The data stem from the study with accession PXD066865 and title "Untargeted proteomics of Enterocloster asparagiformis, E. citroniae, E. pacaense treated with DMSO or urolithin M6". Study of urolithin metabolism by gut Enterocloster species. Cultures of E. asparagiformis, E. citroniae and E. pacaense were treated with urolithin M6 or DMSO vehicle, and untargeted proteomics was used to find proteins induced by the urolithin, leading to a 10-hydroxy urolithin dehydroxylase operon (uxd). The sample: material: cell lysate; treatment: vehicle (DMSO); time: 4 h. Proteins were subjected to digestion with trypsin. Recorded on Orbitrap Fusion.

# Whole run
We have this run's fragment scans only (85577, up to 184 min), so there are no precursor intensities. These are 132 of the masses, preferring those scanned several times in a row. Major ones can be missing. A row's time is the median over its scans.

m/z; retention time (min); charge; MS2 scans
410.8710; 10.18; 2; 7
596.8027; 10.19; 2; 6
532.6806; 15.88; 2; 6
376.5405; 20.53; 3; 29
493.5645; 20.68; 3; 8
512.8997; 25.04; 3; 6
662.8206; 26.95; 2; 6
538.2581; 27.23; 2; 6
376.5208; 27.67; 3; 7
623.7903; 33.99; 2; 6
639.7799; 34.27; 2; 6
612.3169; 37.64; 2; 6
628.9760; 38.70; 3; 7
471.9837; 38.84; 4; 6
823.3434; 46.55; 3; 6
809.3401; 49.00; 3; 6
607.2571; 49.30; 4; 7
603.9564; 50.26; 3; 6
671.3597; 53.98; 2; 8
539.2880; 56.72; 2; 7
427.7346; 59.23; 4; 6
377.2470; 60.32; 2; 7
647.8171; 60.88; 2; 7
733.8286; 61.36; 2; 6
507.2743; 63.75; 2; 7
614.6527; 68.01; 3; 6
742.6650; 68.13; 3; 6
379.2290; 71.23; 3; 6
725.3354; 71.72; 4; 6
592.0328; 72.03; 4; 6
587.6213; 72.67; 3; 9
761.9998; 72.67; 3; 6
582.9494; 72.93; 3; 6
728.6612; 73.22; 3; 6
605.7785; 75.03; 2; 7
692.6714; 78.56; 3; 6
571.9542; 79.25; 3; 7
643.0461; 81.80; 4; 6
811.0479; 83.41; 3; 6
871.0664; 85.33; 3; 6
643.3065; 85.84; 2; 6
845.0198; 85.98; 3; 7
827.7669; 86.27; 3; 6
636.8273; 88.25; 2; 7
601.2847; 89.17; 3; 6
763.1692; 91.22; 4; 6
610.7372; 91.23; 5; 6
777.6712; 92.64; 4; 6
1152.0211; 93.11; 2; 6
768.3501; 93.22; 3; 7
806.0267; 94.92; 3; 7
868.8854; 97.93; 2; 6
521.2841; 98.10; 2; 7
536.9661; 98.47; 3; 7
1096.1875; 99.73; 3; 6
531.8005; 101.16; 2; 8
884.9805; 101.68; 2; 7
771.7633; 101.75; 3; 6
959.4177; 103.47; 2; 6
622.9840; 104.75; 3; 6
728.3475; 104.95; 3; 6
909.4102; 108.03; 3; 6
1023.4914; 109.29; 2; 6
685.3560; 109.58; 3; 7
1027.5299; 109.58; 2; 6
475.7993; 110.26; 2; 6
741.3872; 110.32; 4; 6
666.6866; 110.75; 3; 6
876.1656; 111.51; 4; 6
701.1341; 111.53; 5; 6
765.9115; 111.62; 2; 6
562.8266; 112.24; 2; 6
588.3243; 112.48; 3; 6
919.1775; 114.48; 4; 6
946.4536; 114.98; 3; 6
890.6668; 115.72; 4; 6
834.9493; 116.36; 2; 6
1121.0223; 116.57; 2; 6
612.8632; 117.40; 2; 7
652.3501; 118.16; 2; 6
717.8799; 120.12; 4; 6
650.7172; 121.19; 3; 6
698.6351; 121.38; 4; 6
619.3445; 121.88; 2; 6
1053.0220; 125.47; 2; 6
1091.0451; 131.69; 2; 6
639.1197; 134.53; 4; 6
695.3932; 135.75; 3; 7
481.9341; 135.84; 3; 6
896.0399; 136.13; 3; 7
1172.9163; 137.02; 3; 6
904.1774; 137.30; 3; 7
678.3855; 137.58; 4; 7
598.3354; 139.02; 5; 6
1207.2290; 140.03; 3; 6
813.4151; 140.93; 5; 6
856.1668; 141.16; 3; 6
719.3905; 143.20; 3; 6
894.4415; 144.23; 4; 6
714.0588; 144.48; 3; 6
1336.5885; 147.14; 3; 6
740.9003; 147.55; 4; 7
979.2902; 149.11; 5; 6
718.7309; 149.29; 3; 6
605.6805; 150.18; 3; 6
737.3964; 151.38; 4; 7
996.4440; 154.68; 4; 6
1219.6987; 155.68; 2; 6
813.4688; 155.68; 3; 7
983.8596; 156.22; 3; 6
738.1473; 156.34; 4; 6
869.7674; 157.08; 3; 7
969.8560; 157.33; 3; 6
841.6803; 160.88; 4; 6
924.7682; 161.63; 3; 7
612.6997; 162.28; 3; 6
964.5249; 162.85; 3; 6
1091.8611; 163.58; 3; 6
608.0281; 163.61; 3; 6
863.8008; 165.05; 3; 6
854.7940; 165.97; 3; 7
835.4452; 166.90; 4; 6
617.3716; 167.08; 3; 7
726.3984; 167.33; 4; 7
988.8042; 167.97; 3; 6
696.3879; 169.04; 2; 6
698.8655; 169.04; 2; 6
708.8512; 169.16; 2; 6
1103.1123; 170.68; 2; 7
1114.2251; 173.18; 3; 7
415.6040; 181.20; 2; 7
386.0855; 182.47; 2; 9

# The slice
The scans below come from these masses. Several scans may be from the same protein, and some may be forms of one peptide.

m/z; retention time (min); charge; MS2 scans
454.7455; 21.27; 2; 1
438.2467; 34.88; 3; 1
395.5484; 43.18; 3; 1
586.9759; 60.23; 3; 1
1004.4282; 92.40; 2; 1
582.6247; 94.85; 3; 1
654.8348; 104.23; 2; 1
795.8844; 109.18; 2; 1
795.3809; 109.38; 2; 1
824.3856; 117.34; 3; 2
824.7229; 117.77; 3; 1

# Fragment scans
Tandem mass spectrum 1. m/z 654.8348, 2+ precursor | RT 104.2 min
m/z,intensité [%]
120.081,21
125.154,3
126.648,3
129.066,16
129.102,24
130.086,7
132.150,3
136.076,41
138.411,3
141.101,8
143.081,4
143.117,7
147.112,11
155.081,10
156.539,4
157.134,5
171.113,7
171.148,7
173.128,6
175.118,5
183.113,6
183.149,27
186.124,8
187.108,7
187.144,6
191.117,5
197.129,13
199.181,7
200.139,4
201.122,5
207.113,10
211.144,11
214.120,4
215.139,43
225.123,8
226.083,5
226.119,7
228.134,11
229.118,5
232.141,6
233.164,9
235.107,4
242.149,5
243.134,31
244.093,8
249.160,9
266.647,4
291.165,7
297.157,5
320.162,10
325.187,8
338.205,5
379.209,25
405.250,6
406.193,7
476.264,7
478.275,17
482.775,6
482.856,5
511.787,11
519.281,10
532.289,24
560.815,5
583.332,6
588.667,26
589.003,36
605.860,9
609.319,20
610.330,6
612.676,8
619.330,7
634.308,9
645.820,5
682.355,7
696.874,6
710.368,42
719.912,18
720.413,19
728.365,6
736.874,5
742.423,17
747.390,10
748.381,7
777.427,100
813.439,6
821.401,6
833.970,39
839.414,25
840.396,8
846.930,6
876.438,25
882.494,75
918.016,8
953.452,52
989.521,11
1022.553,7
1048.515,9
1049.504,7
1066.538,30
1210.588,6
What it could be:
1. EIINETMVFGR, 0.99
Peak labels: 120.08 = imm F | 175.12 = y1 | 215.14 = a2 | 225.12 = b2-H2O | 232.14 = y2 | 243.13 = b2 | 338.21 = b3-H2O | 379.21 = y3 | 478.28 = y4 | 609.32 = y5 | 710.37 = y6 | 821.40 = y7-H2O | 839.41 = y7 | 953.45 = y8 | 1048.52 = y9-H2O | 1049.50 = y9-NH3 | 1066.54 = y9

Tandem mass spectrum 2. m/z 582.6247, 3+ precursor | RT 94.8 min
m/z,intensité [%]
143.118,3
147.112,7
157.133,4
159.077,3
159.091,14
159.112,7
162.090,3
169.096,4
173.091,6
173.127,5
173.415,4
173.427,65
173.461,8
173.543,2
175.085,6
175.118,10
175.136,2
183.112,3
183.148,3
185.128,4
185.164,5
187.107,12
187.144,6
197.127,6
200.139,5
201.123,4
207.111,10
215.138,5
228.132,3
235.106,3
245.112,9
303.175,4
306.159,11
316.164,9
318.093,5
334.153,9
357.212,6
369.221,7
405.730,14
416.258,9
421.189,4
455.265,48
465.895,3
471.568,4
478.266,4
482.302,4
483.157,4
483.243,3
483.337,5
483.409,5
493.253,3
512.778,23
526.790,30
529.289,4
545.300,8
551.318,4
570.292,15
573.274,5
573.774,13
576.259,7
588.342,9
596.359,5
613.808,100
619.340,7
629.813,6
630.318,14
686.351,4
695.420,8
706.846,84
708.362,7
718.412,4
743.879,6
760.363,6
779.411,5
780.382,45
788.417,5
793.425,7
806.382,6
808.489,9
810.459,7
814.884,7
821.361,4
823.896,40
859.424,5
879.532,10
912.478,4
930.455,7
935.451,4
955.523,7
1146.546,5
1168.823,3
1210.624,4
What it could be:
1. VSFWSDDVPVEGPRR, 0.99
Peak labels: 159.09 = imm W | 159.11 = a2 | 169.10 = b2-H2O | 175.12 = y1 | 187.11 = b2 | 197.13 = int(VP) | 207.11 = int(SF-CO) | 235.11 = int(SF) | 306.16 = int(FW-CO) | 316.16 = b3-H2O | 318.09 = int(SDD) | 334.15 = int(FW) | 405.73 = y7²⁺ | 455.27 = y8²⁺ | 471.57 = y12³⁺ | 512.78 = y9²⁺ | 570.29 = y10²⁺ | 613.81 = y11²⁺ | 706.85 = y12²⁺ | 780.38 = y13²⁺ | 793.43 = y7-NH3 | 810.46 = y7 | 814.88 = y14-H2O²⁺ | 823.90 = y14²⁺

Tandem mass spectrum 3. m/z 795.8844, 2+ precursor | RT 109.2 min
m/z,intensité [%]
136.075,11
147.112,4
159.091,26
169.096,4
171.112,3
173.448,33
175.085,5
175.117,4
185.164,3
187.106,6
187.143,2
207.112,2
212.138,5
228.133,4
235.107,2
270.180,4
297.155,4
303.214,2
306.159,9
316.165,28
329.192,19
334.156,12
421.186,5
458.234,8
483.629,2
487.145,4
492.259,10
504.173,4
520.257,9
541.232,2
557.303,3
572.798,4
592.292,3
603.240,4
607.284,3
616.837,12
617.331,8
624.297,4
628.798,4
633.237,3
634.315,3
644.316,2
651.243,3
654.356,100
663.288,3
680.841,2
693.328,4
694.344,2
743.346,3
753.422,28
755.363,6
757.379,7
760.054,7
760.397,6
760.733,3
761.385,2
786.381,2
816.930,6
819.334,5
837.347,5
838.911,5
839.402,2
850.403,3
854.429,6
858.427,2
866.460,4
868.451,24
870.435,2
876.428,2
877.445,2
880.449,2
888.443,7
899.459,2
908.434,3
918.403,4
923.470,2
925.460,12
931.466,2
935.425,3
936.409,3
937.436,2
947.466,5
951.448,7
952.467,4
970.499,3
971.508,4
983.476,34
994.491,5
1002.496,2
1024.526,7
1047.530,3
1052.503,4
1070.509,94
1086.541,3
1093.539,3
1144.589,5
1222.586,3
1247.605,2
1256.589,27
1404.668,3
What it could be:
1. VSFWSDDVPVEGPR as its M+1 isotope, 0.99
Peak labels: 159.09 = imm W | 169.10 = b2-H2O | 175.12 = y1 | 187.11 = b2 | 207.11 = int(SF-CO) | 235.11 = int(SF) | 306.16 = int(FW-CO) | 316.17 = b3-H2O | 329.19 = y3 | 334.16 = int(FW) | 421.19 = int(SFW) | 458.23 = y4 | 492.26 = a4 | 504.17 = int(WSDD) | 520.26 = b4 | 557.30 = y5 | 607.28 = b5 | 628.80 = y11²⁺ | 654.36 = y6 | 693.33 = y12-H2O²⁺ | 753.42 = y7 | 786.38 = parent-H2O²⁺ | 819.33 = b7-H2O | 837.35 = b7 | 868.45 = y8 | 918.40 = b8-H2O | 936.41 = b8 | 983.48 = y9 | 1052.50 = y10-H2O | 1070.51 = y10 | 1256.59 = y11

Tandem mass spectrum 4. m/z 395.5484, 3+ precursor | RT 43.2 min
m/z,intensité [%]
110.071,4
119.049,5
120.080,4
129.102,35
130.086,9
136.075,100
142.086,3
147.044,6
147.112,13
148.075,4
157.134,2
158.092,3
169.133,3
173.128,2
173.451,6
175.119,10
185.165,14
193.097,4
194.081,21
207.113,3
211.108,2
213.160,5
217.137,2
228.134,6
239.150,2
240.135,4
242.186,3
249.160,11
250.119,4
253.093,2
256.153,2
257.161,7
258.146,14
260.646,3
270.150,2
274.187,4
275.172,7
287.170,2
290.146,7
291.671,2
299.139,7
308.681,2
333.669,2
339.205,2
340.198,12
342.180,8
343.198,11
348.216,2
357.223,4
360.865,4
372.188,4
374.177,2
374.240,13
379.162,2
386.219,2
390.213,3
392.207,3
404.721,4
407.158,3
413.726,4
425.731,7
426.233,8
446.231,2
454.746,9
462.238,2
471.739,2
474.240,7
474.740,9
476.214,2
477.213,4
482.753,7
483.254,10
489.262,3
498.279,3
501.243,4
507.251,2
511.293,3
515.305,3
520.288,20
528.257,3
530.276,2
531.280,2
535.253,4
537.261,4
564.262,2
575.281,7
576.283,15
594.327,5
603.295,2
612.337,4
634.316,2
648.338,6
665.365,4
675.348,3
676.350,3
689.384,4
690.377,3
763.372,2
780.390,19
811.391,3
What it could be:
1. YLKDAGYVQK, 0.99
Peak labels: 129.10 = y1-H2O | 130.09 = y1-NH3 | 136.08 = imm Y | 147.11 = y1 | 249.16 = a2 | 257.16 = y2-H2O | 258.15 = y2-NH3 | 260.65 = b4²⁺ | 275.17 = y2 | 372.19 = int(KDAG) | 374.24 = y3 | 407.16 = int(DAGY) | 446.23 = y8-NH3²⁺ | 454.75 = y8²⁺ | 511.29 = y9²⁺ | 594.33 = y5 | 648.34 = b6 | 665.37 = y6 | 763.37 = y7-NH3 | 780.39 = y7 | 811.39 = b7

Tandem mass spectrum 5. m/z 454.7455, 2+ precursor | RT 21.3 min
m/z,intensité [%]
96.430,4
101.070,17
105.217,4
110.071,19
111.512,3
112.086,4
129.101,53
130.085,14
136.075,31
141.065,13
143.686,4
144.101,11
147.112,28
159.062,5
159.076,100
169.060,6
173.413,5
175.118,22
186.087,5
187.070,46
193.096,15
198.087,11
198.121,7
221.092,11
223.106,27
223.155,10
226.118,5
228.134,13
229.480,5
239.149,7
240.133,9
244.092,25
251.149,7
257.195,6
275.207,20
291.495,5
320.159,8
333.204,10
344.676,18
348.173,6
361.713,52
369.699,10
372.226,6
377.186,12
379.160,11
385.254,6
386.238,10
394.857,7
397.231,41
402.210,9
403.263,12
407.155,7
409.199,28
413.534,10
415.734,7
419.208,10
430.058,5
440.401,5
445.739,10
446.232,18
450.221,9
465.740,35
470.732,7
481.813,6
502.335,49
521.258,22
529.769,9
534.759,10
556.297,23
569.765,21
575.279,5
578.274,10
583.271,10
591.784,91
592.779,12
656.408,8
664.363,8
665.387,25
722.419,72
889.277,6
What it could be:
1. DAGYVQKK, 0.99
Peak labels: 101.07 = imm Q | 129.10 = y1-H2O | 130.09 = y1-NH3 | 136.08 = imm Y | 147.11 = y1 | 159.08 = a2 | 169.06 = b2-H2O | 187.07 = b2 | 193.10 = int(GY-CO) | 221.09 = int(GY) | 228.13 = int(VQ) | 244.09 = b3 | 257.20 = y2-H2O | 275.21 = y2 | 320.16 = int(GYV) | 333.20 = y5²⁺ | 361.71 = y6²⁺ | 379.16 = a4 | 385.25 = y3-H2O | 386.24 = y3-NH3 | 397.23 = y7²⁺ | 403.26 = y3 | 407.16 = b4 | 445.74 = parent-H2O²⁺ | 446.23 = parent-NH3²⁺ | 502.34 = y4 | 665.39 = y5 | 722.42 = y6

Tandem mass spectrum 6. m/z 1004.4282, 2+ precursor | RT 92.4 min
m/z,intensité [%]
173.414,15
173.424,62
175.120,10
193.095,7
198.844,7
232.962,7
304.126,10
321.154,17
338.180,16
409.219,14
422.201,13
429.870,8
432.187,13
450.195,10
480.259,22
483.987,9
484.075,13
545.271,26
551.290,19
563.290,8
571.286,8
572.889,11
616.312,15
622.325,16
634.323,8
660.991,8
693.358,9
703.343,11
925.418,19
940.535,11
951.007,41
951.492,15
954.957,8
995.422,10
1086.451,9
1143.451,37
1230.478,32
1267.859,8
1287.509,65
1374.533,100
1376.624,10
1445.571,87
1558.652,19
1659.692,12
What it could be:
1. GAGYTLASGSGC[+58.0055]C[+58.0055]AAAAAAYR, 0.90
Peak labels: 175.12 = y1 | 321.15 = y2-NH3 | 338.18 = y2 | 409.22 = y3 | 422.20 = a5 | 432.19 = b5-H2O | 450.20 = b5 | 480.26 = y4 | 545.27 = b6-H2O | 551.29 = y5 | 563.29 = b6 | 616.31 = b7-H2O | 622.33 = y6 | 634.32 = b7 | 693.36 = y7 | 703.34 = b8-H2O | 925.42 = y9 | 995.42 = parent-H2O²⁺ | 1086.45 = y10 | 1143.45 = y11 | 1230.48 = y12 | 1287.51 = y13 | 1374.53 = y14 | 1445.57 = y15 | 1558.65 = y16 | 1659.69 = y17

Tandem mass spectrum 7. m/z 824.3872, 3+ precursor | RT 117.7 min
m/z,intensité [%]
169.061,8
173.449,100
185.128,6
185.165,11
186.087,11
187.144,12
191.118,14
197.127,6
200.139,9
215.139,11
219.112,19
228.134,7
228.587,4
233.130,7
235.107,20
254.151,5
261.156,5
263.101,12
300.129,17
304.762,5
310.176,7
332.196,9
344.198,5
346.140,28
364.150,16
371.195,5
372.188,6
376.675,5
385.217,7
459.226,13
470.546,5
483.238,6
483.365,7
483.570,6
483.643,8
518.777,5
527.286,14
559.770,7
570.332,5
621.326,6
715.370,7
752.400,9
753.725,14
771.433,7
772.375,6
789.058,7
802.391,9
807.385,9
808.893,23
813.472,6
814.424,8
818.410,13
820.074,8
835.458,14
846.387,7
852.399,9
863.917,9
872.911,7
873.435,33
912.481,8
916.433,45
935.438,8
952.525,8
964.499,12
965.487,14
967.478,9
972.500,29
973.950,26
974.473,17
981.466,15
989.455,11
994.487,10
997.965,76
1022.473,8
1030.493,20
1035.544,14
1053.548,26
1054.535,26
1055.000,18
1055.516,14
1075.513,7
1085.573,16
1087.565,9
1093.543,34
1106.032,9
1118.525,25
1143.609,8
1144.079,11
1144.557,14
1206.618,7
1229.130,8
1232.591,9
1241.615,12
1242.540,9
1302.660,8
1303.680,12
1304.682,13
What it could be:
1. DFTIYSQGGEAAIHYLNEEGTR, 0.90
Peak labels: 235.11 = a2 | 263.10 = b2 | 346.14 = b3-H2O | 364.15 = b3 | 459.23 = b4-H2O | 559.77 = y9²⁺ | 808.89 = y15²⁺ | 818.41 = y7 | 863.92 = y16-H2O²⁺ | 872.91 = y16²⁺ | 916.43 = y17²⁺ | 981.47 = y8 | 989.46 = y18-NH3²⁺ | 997.97 = y18²⁺ | 1118.53 = y9 | 1302.66 = y11

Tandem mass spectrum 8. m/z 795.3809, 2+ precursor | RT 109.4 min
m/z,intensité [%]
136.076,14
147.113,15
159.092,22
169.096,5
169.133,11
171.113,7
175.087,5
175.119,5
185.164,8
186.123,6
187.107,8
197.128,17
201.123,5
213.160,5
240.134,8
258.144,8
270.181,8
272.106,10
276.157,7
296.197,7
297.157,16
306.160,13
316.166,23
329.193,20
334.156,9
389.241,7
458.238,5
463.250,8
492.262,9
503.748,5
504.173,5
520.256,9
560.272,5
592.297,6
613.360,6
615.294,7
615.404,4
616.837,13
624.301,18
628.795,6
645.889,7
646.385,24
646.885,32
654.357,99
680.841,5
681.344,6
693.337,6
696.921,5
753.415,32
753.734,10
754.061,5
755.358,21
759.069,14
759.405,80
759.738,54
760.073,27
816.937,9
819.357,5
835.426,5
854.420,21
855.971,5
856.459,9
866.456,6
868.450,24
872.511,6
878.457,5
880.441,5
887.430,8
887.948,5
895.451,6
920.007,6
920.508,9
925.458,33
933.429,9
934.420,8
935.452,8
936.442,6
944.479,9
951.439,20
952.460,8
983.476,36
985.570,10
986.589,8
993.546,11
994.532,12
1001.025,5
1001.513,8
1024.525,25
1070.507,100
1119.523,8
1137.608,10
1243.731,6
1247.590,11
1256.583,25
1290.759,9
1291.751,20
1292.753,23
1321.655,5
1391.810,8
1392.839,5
Against scan 2, this peptide measures about 156.11 Da lighter. Shared peaks include that scan's b2 and y1. Moved by the same mass, divided by the ion's charge: scan 2's y7 to 654.36 (y6 here), y12²⁺ to 628.80 (y11²⁺ here).
What it could be:
1. VSFWSDDVPVEGPR, 0.99
Peak labels: 159.09 = imm W | 169.10 = b2-H2O | 175.12 = y1 | 187.11 = b2 | 296.20 = int(VPV) | 316.17 = b3-H2O | 329.19 = y3 | 458.24 = y4 | 492.26 = a4 | 504.17 = int(WSDD) | 520.26 = b4 | 628.80 = y11²⁺ | 654.36 = y6 | 753.42 = y7 | 868.45 = y8 | 983.48 = y9 | 1070.51 = y10 | 1256.58 = y11

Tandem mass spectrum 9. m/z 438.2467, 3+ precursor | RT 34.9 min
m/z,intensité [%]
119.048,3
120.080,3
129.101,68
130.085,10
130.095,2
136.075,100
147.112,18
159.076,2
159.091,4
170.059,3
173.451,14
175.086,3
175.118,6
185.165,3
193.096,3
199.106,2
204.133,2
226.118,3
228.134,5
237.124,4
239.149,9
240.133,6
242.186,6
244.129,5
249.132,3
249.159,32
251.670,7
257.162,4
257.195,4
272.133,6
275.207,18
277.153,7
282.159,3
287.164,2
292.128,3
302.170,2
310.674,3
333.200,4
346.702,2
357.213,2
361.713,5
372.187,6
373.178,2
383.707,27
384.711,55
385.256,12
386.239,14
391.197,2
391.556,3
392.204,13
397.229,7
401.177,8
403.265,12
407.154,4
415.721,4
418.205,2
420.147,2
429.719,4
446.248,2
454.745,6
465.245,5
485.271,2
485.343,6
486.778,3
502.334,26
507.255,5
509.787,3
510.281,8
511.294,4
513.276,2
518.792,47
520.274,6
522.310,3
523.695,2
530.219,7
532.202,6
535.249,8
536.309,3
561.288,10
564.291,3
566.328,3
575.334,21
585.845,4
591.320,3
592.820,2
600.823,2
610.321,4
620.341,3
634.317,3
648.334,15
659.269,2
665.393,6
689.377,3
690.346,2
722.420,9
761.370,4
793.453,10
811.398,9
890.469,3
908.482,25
Relative to scan 4, the neutral mass is about 128.09 Da heavier. Recurring here: that scan's b6, b7 and y1. Shifted by that mass: that scan's y2 to 403.27 (y3 here), y3 to 502.33 (y4 here), y5 to 722.42 (y6 here), y6 to 793.45 (y7 here), y7 to 908.48 (y8 here).
What it could be:
1. YLKDAGYVQKK, 0.99
Peak labels: 129.10 = y1-H2O | 130.09 = y1-NH3 | 136.08 = imm Y | 147.11 = y1 | 228.13 = int(VQ) | 242.19 = int(LK) | 244.13 = int(KD) | 249.16 = a2 | 251.67 = y4²⁺ | 257.16 = int(QK) | 257.20 = y2-H2O | 275.21 = y2 | 277.15 = b2 | 292.13 = int(AGY) | 333.20 = y5²⁺ | 357.21 = int(LKD) | 361.71 = y6²⁺ | 372.19 = int(KDAG) | 385.26 = y3-H2O | 386.24 = y3-NH3 | 391.20 = int(YVQ) | 397.23 = y7²⁺ | 403.27 = y3 | 407.15 = int(DAGY) | 454.75 = y8²⁺ | 502.33 = y4 | 509.79 = y9-H2O²⁺ | 510.28 = y9-NH3²⁺ | 518.79 = y9²⁺ | 520.27 = b4 | 566.33 = y10-H2O²⁺ | 575.33 = y10²⁺ | 620.34 = a6 | 648.33 = b6 | 665.39 = y5 | 722.42 = y6 | 793.45 = y7 | 811.40 = b7 | 890.47 = y8-H2O | 908.48 = y8

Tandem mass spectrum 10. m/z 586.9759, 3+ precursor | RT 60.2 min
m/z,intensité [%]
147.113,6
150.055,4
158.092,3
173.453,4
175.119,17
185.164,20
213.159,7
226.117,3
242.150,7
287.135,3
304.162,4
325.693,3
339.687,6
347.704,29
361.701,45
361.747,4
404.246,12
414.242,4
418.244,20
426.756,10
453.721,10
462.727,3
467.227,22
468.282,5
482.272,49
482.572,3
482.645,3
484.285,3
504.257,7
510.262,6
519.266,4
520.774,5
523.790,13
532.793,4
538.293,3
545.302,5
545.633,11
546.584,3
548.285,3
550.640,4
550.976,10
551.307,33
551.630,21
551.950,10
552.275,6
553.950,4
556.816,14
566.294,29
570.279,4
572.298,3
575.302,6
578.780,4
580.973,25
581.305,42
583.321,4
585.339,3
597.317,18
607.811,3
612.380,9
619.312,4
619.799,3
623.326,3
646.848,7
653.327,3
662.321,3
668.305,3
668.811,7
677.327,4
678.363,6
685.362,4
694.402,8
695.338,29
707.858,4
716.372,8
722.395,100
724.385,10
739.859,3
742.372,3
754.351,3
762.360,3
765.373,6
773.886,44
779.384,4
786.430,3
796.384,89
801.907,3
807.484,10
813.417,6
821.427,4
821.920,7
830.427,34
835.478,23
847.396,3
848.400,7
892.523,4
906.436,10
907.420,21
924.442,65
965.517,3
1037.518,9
What it could be:
1. VLDRTHIQTEVYER, 0.99
Peak labels: 158.09 = y1-NH3 | 175.12 = y1 | 185.16 = a2 | 213.16 = b2 | 242.15 = int(IQ) | 287.14 = y2-NH3 | 304.16 = y2 | 361.70 = b6²⁺ | 418.24 = b7²⁺ | 453.72 = y7-H2O²⁺ | 462.73 = y7²⁺ | 467.23 = y3 | 482.27 = b8²⁺ | 484.29 = b4 | 510.26 = y8-H2O²⁺ | 519.27 = y8²⁺ | 523.79 = b9-H2O²⁺ | 532.79 = b9²⁺ | 548.29 = y4-H2O | 553.95 = y13³⁺ | 566.29 = y4 | 580.97 = parent-H2O³⁺ | 581.31 = parent-NH3³⁺ | 585.34 = b5 | 597.32 = b10²⁺ | 646.85 = b11²⁺ | 677.33 = y5-H2O | 694.40 = a6 | 695.34 = y5 | 707.86 = y11-NH3²⁺ | 716.37 = y11²⁺ | 722.40 = b6 | 765.37 = y12-NH3²⁺ | 773.89 = y12²⁺ | 796.38 = y6 | 807.48 = a7 | 821.43 = y13-H2O²⁺ | 821.92 = y13-NH3²⁺ | 830.43 = y13²⁺ | 835.48 = b7 | 906.44 = y7-H2O | 907.42 = y7-NH3 | 924.44 = y7 | 1037.52 = y8

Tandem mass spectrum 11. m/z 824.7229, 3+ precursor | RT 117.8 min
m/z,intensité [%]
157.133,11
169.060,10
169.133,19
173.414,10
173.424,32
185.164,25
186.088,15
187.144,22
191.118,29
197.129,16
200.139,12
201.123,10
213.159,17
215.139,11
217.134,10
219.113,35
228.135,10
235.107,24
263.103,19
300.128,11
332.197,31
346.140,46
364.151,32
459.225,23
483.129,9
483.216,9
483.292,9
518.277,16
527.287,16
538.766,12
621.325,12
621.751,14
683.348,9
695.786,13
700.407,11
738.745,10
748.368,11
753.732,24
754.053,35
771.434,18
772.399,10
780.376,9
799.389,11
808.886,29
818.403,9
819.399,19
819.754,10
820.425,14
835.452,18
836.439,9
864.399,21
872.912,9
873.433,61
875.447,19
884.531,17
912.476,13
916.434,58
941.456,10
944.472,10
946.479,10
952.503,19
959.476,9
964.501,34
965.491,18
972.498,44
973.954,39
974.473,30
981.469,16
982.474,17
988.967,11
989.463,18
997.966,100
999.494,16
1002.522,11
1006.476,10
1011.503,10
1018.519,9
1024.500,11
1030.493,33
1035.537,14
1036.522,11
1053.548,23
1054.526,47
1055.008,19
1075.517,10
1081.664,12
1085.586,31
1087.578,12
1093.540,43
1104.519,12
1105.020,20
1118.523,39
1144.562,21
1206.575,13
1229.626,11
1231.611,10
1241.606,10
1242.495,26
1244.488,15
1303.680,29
What it could be:
1. DFTIYSQGGEAAIHYLNEEGTR as its M+1 isotope, 0.99
Peak labels: 235.11 = a2 | 263.10 = b2 | 346.14 = b3-H2O | 364.15 = b3 | 459.23 = b4-H2O | 780.38 = y14²⁺ | 808.89 = y15²⁺ | 818.40 = y7 | 819.40 = y7 M+1 | 864.40 = y16-NH3²⁺ | 872.91 = y16²⁺ | 916.43 = y17²⁺ | 981.47 = y8 | 982.47 = y8 M+1 | 988.97 = y18-H2O²⁺ | 989.46 = y18-NH3²⁺ | 997.97 = y18²⁺ | 1105.02 = y20²⁺ | 1118.52 = y9 | 1231.61 = y10

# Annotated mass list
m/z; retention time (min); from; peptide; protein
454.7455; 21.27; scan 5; DAGYVQKK; dapF
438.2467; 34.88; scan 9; YLKDAGYVQKK; dapF
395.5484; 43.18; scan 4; YLKDAGYVQK; dapF
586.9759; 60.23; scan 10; VLDRTHIQTEVYER; dapF
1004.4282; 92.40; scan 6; GAGYTLASGSGC[+58.0055]C[+58.0055]AAAAAAYR; dapF
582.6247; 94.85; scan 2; VSFWSDDVPVEGPRR; dapF
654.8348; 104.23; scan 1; EIINETMVFGR; dapF
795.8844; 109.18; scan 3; VSFWSDDVPVEGPR as its M+1 isotope; dapF
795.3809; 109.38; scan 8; VSFWSDDVPVEGPR; dapF
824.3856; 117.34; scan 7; DFTIYSQGGEAAIHYLNEEGTR; dapF
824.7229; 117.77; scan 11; DFTIYSQGGEAAIHYLNEEGTR as its M+1 isotope; dapF

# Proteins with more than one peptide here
- Scans 1, 2, 3, 4, 5, 6, 7, 8, 9, 10 and 11: 9 peptides of Diaminopimelate epimerase (dapF, A0A3E2VQ41, Enterocloster citroniae). These scans cover residues 83-115, 123-148 and 199-233 of its 286 residues.